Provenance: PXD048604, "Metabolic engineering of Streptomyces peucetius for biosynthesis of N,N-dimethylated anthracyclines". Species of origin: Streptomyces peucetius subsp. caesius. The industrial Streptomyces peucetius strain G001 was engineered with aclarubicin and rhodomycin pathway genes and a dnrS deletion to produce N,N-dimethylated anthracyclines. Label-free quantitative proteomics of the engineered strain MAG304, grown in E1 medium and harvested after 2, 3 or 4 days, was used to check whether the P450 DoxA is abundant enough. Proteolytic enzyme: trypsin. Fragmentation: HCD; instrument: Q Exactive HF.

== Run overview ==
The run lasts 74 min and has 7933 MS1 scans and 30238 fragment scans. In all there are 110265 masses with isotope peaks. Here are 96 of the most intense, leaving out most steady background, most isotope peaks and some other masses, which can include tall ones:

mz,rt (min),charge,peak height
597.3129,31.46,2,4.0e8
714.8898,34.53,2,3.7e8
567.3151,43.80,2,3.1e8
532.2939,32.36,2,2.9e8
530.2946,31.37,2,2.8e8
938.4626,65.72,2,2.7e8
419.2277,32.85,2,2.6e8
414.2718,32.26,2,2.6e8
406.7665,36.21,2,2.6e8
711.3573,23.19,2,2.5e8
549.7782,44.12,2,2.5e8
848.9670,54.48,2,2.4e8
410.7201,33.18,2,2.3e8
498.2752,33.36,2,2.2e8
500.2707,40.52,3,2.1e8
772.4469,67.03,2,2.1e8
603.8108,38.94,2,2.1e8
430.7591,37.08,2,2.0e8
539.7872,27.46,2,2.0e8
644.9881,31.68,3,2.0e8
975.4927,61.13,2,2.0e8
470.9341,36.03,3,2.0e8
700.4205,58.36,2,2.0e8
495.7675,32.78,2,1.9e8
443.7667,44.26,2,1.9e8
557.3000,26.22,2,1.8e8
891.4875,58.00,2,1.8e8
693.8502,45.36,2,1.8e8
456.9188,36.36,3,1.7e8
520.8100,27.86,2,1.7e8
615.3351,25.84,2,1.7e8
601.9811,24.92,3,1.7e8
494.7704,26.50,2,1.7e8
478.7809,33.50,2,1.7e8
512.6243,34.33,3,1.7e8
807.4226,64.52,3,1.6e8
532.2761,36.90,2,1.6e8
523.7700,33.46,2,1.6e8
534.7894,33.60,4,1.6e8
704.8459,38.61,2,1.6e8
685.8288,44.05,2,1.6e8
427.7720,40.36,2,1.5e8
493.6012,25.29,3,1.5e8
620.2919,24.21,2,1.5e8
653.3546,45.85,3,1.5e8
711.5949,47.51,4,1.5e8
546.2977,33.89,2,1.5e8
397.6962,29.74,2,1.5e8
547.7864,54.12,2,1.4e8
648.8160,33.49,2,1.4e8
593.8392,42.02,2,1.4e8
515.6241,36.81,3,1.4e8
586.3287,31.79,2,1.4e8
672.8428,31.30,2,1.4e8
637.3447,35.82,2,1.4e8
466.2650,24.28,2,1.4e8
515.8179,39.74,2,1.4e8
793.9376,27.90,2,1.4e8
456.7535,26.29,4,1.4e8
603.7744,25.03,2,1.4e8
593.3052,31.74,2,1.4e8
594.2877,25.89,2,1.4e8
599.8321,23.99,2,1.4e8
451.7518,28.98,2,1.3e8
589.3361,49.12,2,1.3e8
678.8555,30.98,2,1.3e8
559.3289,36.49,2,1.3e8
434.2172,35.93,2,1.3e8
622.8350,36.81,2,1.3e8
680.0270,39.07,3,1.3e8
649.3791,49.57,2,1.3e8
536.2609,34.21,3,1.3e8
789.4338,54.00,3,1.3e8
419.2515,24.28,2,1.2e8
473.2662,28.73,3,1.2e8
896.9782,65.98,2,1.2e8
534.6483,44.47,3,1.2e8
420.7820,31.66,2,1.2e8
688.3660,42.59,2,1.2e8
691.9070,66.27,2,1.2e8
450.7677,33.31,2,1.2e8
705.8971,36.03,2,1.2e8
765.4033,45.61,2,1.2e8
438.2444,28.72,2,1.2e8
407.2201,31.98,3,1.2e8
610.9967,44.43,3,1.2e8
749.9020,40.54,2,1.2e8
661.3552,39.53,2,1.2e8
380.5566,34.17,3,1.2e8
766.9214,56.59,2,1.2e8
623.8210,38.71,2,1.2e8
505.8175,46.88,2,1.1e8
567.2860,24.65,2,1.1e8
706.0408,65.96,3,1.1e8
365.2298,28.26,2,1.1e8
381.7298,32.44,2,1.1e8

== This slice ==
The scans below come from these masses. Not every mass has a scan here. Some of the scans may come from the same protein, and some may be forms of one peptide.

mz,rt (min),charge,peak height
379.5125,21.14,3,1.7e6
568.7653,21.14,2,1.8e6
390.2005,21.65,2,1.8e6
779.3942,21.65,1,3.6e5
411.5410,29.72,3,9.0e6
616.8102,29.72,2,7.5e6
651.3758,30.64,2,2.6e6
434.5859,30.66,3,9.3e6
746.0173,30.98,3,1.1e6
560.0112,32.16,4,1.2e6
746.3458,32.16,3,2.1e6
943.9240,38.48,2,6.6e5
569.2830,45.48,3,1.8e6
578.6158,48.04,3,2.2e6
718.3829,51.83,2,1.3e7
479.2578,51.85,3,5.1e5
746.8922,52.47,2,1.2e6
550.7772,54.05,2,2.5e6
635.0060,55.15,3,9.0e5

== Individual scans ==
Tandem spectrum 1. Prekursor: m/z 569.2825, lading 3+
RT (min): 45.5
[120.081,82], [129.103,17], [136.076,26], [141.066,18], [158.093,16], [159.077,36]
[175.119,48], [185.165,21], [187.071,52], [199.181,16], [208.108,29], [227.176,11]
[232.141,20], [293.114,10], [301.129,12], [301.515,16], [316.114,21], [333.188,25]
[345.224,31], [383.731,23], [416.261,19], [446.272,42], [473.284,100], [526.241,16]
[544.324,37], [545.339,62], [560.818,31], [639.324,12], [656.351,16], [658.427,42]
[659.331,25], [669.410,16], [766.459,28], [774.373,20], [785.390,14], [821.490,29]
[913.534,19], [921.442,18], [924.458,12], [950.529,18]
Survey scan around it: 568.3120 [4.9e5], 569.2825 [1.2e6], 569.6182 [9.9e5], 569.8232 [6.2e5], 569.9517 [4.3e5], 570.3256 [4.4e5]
Match: KNWNIEFDDAGAIGR (almost certain)
Marked peaks: 175.119 -> y1 +R, 232.141 -> y2 +G, 345.224 -> y3 +I, 416.261 -> y4 +A, 473.284 -> y5 +G, 544.324 -> y6 +A, 774.373 -> y8 +DD, 921.442 -> y9 +F, 656.351 -> b5, 785.390 -> b6 +E, 158.093 -> y1-NH3, 526.241 -> b4-NH3, 639.324 -> b5-NH3, 159.077 -> internal DA-CO, 187.071 -> internal DA, 301.129 -> internal NW, 120.081 -> immonium F

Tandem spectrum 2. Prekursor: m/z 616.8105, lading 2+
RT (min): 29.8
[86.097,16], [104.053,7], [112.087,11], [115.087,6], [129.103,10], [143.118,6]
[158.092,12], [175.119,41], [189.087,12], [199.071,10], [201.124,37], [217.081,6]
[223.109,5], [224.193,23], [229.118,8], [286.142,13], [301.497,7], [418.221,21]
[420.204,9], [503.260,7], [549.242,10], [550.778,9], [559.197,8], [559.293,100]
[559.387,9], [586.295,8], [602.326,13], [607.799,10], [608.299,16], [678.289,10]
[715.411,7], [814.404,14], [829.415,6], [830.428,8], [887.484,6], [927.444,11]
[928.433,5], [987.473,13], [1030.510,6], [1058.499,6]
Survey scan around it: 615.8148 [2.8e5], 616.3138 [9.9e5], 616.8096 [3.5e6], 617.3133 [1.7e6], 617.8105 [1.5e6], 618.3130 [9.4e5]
Match: DLGLREENMR (almost certain)
Marked peaks: 175.119 -> y1 +R, 420.204 -> y3 +NM, 549.242 -> y4 +E, 678.289 -> y5 +E, 559.293 -> y9^2, 229.118 -> b2 +DL, 286.142 -> b3 +G, 927.444 -> b8, 1058.499 -> b9 +M, 158.092 -> y1-NH3, 987.473 -> y8-NH3, 550.778 -> y9-NH3^2, 201.124 -> a2, 607.799 -> p-H2O^2, 608.299 -> p-NH3^2, 86.097 -> immonium L/I, 104.053 -> immonium M, 112.087 -> immonium R-NH3

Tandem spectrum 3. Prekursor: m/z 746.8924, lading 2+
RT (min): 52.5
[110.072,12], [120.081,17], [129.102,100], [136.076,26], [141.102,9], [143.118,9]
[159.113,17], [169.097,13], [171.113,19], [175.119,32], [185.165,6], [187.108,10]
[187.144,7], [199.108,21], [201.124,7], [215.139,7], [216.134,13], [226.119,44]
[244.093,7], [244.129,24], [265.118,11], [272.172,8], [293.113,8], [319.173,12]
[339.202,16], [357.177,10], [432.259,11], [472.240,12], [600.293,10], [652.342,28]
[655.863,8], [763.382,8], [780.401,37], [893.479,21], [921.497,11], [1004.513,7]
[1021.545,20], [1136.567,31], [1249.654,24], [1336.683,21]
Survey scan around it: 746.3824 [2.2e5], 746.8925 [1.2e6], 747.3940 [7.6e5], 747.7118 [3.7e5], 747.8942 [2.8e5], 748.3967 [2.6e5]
Match: [Carbamidomethyl]-VSLDQIQGYLGSR (highly likely)
Marked peaks: 175.119 -> y1 +R, 319.173 -> y3 +GS, 432.259 -> y4 +L, 652.342 -> y6 +GY, 780.401 -> y7 +Q, 893.479 -> y8 +I, 1021.545 -> y9 +Q, 1136.567 -> y10 +D, 1249.654 -> y11 +L, 1336.683 -> y12 +S, 244.129 -> b2 +[Carbamidomethyl]-VS, 472.240 -> b4 +LD, 1004.513 -> y9-NH3, 226.119 -> b2-H2O, 339.202 -> b3-H2O, 129.102 -> a1, 216.134 -> a2, 143.118 -> internal LG-CO, 171.113 -> internal LG, 201.124 -> internal SL, 244.093 -> internal DQ, 357.177 -> internal LDQ, 136.076 -> immonium Y

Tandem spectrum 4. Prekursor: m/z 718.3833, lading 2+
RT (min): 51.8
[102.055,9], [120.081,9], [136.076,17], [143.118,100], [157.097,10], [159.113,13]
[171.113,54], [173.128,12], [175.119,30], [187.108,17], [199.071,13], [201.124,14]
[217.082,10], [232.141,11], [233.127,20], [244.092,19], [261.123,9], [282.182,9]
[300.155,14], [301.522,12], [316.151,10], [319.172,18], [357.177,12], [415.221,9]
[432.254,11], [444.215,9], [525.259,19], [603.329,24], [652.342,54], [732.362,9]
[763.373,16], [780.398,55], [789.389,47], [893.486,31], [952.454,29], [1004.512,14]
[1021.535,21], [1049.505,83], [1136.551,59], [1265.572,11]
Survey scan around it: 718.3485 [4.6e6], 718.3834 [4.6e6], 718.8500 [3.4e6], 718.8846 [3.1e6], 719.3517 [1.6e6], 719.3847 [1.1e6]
Against scan 3, this peptide measures about 57.02 Da lighter. The peaks in common include that scan's y1, y3, y4, y6, y7, y8, y9 and y10. Shifted by that mass: scan 3's b2 to 187.108, b4 to 415.221.
Match: VSLDQIQGYLGSR (almost certain)
Marked peaks: 175.119 -> y1 +R, 319.172 -> y3 +GS, 432.254 -> y4 +L, 652.342 -> y6 +GY, 780.398 -> y7 +Q, 893.486 -> y8 +I, 1021.535 -> y9 +Q, 1136.551 -> y10 +D, 187.108 -> b2 +VS, 415.221 -> b4 +LD, 1004.512 -> b9, 763.373 -> y7-NH3, 282.182 -> b3-H2O, 525.259 -> b5-H2O, 159.113 -> a2, 143.118 -> internal LG-CO, 171.113 -> internal LG, 173.128 -> internal SL-CO, 201.124 -> internal SL, 244.092 -> internal DQ, 316.151 -> internal SLD, 357.177 -> internal LDQ, 136.076 -> immonium Y

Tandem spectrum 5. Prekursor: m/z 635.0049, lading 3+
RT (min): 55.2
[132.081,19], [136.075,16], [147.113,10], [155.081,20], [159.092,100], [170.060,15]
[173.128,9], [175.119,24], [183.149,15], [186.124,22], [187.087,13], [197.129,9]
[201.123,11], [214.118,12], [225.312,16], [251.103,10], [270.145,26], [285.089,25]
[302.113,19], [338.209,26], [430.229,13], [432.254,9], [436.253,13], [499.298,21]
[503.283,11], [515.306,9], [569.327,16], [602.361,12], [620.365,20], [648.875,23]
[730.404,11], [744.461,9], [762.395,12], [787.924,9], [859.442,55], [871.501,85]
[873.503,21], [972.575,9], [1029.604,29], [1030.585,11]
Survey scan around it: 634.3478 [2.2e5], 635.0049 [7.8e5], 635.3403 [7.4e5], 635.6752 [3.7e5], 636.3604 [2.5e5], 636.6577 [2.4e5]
Match: AAWDYGPLGVELKENIK (almost certain)
Marked peaks: 147.113 -> y1 +K, 503.283 -> y4 +ENI, 744.461 -> y6 +LK, 873.503 -> y7 +E, 972.575 -> y8 +V, 1029.604 -> y9 +G, 515.306 -> y9^2, 620.365 -> y11^2 +PL, 648.875 -> y12^2 +G, 730.404 -> y13^2 +Y, 787.924 -> y14^2 +D, 136.075 -> immonium Y, 159.092 -> immonium W

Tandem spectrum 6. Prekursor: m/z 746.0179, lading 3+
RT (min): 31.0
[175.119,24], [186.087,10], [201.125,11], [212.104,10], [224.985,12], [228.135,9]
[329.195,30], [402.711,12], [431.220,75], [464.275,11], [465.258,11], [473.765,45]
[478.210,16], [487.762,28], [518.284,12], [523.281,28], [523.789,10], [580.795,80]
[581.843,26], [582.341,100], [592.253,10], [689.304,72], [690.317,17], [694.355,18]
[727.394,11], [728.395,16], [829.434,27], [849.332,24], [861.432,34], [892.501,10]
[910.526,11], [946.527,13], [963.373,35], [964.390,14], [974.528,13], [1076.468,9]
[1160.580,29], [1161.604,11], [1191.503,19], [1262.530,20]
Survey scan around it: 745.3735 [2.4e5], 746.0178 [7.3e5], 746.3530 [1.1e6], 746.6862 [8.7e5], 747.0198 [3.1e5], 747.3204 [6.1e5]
Match: HGRLPENGLADLNC[Carbamidomethyl]PNC[Carbamidomethyl]GNK (almost certain)
Marked peaks: 478.210 -> y4, 592.253 -> y5 +N, 689.304 -> y6 +P, 849.332 -> y7 +C[Carbamidomethyl], 963.373 -> y8 +N, 1076.468 -> y9 +L, 1191.503 -> y10 +D, 1262.530 -> y11 +A, 464.275 -> b4, 402.711 -> b7^2 +PEN, 861.432 -> b8 +G, 431.220 -> b8^2, 974.528 -> b9 +L, 487.762 -> b9^2, 523.281 -> b10^2 +A, 1160.580 -> b11 +D, 580.795 -> b11^2, 694.355 -> b13^2 +LN, 946.527 -> a9, 212.104 -> internal PN, 228.135 -> internal LN

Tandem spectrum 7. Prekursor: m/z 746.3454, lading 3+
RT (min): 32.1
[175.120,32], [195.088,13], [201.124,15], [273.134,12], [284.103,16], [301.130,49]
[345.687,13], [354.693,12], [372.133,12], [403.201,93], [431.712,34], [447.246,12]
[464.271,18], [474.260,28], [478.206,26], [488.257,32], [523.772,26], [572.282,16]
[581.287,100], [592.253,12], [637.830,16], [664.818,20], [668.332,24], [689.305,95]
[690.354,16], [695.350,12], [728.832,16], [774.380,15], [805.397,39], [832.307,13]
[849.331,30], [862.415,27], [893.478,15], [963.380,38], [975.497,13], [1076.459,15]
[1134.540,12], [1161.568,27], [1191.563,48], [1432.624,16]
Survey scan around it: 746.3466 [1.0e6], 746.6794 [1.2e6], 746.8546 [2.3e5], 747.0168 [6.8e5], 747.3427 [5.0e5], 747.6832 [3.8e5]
Compared with scan 6, this peptide measures about 0.98 Da heavier. Shared peaks include that scan's b4, y4, y5, y6, y7, y8 and y9. Moved by the same mass, divided by the ion's charge: scan 6's b7^2 to 403.201, b8 to 862.415, b8^2 to 431.712, b9 to 975.497, b9^2 to 488.257.
Match: HGRLPEN[Deamidated]GLADLNC[Carbamidomethyl]PNC[Carbamidomethyl]GNK (almost certain)
Marked peaks: 478.206 -> y4, 592.253 -> y5 +N, 689.305 -> y6 +P, 849.331 -> y7 +C[Carbamidomethyl], 963.380 -> y8 +N, 1076.459 -> y9 +L, 1432.624 -> y13, 195.088 -> b2 +HG, 464.271 -> b4 +RL, 345.687 -> b6^2 +PE, 805.397 -> b7 +N[Deamidated], 403.201 -> b7^2, 862.415 -> b8 +G, 431.712 -> b8^2, 975.497 -> b9 +L, 488.257 -> b9^2, 523.772 -> b10^2 +A, 1161.568 -> b11 +D, 581.287 -> b11^2, 637.830 -> b12^2 +L, 832.307 -> y7-NH3, 447.246 -> b4-NH3, 572.282 -> b11-H2O^2, 372.133 -> internal NC[Carbamidomethyl]P

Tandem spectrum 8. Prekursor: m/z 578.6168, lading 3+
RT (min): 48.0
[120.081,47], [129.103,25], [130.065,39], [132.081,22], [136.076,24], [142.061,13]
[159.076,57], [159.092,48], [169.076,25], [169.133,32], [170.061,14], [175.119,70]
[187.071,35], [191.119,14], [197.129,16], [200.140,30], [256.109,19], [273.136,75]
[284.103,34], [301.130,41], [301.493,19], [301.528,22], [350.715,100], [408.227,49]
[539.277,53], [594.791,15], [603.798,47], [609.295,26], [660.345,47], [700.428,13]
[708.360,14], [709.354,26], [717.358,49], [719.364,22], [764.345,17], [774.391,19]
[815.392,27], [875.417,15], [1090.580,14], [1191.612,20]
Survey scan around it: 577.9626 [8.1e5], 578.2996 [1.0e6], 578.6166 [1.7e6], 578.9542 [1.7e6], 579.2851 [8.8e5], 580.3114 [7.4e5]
Match: NWNIEFDDAGAIGRR (almost certain)
Marked peaks: 175.119 -> y1 +R, 700.428 -> y7, 350.715 -> y7^2, 408.227 -> y8^2 +D, 539.277 -> y10^2 +FD, 603.798 -> y11^2 +E, 660.345 -> y12^2 +I, 717.358 -> y13^2 +N, 301.130 -> b2 +NW, 594.791 -> y11-H2O^2, 708.360 -> y13-H2O^2, 284.103 -> b2-NH3, 273.136 -> a2, 159.076 -> internal DA-CO, 187.071 -> internal DA, 120.081 -> immonium F, 159.092 -> immonium W

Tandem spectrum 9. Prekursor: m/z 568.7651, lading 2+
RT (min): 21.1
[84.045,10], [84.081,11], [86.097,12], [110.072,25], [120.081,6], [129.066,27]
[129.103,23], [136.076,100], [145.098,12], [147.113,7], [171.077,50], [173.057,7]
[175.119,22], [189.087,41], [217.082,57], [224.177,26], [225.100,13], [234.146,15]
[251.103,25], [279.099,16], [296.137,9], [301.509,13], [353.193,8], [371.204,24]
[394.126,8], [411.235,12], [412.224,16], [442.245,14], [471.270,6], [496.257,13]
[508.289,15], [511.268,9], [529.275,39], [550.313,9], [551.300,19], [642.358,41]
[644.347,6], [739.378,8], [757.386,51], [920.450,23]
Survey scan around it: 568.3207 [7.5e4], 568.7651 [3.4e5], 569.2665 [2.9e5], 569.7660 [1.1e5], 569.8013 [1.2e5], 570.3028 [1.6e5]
Match: TDYDLSAHSK (almost certain)
Marked peaks: 147.113 -> y1 +K, 234.146 -> y2 +S, 371.204 -> y3 +H, 442.245 -> y4 +A, 529.275 -> y5 +S, 642.358 -> y6 +L, 757.386 -> y7 +D, 920.450 -> y8 +Y, 217.082 -> b2 +TD, 129.103 -> y1-H2O, 353.193 -> y3-H2O, 511.268 -> y5-H2O, 739.378 -> y7-H2O, 189.087 -> a2, 225.100 -> internal HS, 251.103 -> internal DY-CO, 279.099 -> internal DY, 296.137 -> internal SAH, 394.126 -> internal DYD, 84.081 -> immonium K-NH3, 86.097 -> immonium L/I, 110.072 -> immonium H, 136.076 -> immonium Y

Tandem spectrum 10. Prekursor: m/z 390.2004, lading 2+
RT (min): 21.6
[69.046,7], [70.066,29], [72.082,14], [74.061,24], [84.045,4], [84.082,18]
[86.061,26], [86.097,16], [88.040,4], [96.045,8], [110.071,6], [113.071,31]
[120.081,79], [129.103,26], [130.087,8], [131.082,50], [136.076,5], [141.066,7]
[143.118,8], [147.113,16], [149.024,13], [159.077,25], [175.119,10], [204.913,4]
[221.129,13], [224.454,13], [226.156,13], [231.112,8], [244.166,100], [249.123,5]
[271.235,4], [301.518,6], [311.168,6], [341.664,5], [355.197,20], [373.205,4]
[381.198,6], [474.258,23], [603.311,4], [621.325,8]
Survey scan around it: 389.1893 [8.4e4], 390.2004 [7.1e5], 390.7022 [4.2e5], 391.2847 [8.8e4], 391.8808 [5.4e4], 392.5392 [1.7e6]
Match: GTFTEPK (almost certain)
Marked peaks: 147.113 -> y1 +K, 244.166 -> y2 +P, 373.205 -> y3 +E, 474.258 -> y4 +T, 621.325 -> y5 +F, 311.168 -> y5^2, 159.077 -> b2 +GT, 129.103 -> y1-H2O, 130.087 -> y1-NH3, 226.156 -> y2-H2O, 355.197 -> y3-H2O, 603.311 -> y5-H2O, 141.066 -> b2-H2O, 131.082 -> a2, 381.198 -> p-H2O^2, 221.129 -> internal TF-CO, 231.112 -> internal TF-H2O, 249.123 -> internal TF, 70.066 -> immonium P, 74.061 -> immonium T, 84.045 -> immonium E-H2O, 84.082 -> immonium K-NH3, 120.081 -> immonium F

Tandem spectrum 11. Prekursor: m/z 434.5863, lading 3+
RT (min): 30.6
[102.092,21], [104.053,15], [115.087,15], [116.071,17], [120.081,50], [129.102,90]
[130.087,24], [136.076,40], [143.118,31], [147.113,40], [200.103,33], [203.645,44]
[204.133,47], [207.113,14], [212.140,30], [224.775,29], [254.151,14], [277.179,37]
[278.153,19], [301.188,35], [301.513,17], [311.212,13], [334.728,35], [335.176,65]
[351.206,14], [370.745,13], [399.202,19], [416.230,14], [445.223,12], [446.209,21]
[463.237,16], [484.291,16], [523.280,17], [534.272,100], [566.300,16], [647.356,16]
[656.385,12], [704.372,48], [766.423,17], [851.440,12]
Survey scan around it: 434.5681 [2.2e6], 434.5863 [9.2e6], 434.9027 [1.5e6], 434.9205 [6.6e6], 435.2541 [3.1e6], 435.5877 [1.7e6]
Match: KKPPFGIAQMGK (almost certain)
Marked peaks: 147.113 -> y1 +K, 204.133 -> y2 +G, 335.176 -> y3 +M, 463.237 -> y4 +Q, 534.272 -> y5 +A, 647.356 -> y6 +I, 704.372 -> y7 +G, 851.440 -> y8 +F, 523.280 -> y10^2 +PP, 129.102 -> b2^2 +KK, 484.291 -> b9^2, 130.087 -> y1-NH3, 445.223 -> y4-H2O, 446.209 -> y4-NH3, 200.103 -> internal AQ, 399.202 -> internal PPFG, 104.053 -> immonium M, 120.081 -> immonium F

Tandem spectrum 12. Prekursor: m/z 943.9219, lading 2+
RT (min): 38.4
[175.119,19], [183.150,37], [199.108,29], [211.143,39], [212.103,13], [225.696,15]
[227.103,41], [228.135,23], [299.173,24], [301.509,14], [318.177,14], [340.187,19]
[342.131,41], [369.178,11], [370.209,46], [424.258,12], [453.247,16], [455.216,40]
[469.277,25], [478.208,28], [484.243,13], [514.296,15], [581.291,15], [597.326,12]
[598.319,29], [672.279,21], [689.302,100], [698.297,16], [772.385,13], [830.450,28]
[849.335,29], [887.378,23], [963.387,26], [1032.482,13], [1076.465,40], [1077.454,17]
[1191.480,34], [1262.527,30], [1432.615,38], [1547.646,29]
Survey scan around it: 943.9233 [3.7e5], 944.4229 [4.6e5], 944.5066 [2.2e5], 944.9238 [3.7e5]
Against scan 7, the neutral mass is about 350.19 Da lighter. Shared peaks include scan 7's y4, y6, y7, y8, y9 and y13. Shifted by that mass: that scan's b7 to 455.216 (b4 here).
Match: LPEN[Deamidated]GLADLNC[Carbamidomethyl]PNC[Carbamidomethyl]GNK (almost certain)
Marked peaks: 318.177 -> y3 +GNK, 478.208 -> y4 +C[Carbamidomethyl], 689.302 -> y6 +PN, 849.335 -> y7 +C[Carbamidomethyl], 963.387 -> y8 +N, 1076.465 -> y9 +L, 1191.480 -> y10 +D, 1262.527 -> y11 +A, 1432.615 -> y13 +GL, 1547.646 -> y14 +N[Deamidated], 887.378 -> y16^2 +PE, 211.143 -> b2 +LP, 340.187 -> b3 +E, 455.216 -> b4 +N[Deamidated], 672.279 -> y6-NH3, 183.150 -> a2, 199.108 -> internal PE-CO, 212.103 -> internal PN, 227.103 -> internal PE, 228.135 -> internal LN, 342.131 -> internal PEN[Deamidated]

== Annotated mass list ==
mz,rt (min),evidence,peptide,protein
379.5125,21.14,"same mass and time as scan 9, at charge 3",TDYDLSAHSK,glyQS
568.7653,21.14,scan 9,TDYDLSAHSK,glyQS
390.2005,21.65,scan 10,GTFTEPK,glyQS
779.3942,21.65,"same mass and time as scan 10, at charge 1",GTFTEPK,glyQS
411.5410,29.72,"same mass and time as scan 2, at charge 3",DLGLREENMR,glyQS
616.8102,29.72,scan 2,DLGLREENMR,glyQS
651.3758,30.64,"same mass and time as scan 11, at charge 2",KKPPFGIAQMGK,glyQS
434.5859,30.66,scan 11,KKPPFGIAQMGK,glyQS
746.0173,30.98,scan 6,HGRLPENGLADLNC[Carbamidomethyl]PNC[Carbamidomethyl]GNK,glyQS
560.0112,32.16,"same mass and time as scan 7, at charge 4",HGRLPEN[Deamidated]GLADLNC[Carbamidomethyl]PNC[Carbamidomethyl]GNK,glyQS
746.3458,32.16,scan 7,HGRLPEN[Deamidated]GLADLNC[Carbamidomethyl]PNC[Carbamidomethyl]GNK,glyQS
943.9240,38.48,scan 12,LPEN[Deamidated]GLADLNC[Carbamidomethyl]PNC[Carbamidomethyl]GNK,glyQS
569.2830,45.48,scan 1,KNWNIEFDDAGAIGR,glyQS
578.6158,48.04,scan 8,NWNIEFDDAGAIGRR,glyQS
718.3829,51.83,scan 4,VSLDQIQGYLGSR,glyQS
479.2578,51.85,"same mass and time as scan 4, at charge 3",VSLDQIQGYLGSR,glyQS
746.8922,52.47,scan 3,[Carbamidomethyl]-VSLDQIQGYLGSR,glyQS
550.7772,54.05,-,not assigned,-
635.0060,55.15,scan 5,AAWDYGPLGVELKENIK,glyQS

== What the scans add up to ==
- Scans 1, 2, 3, 4, 5, 6, 7, 8, 9, 10, 11 and 12: 10 peptides of Glycine--tRNA ligase (glyQS, A0ABY6I847). These scans cover residues 31-47, 111-137, 180-191, 240-249, 289-298, 391-406 and 444-456 of its 460 residues.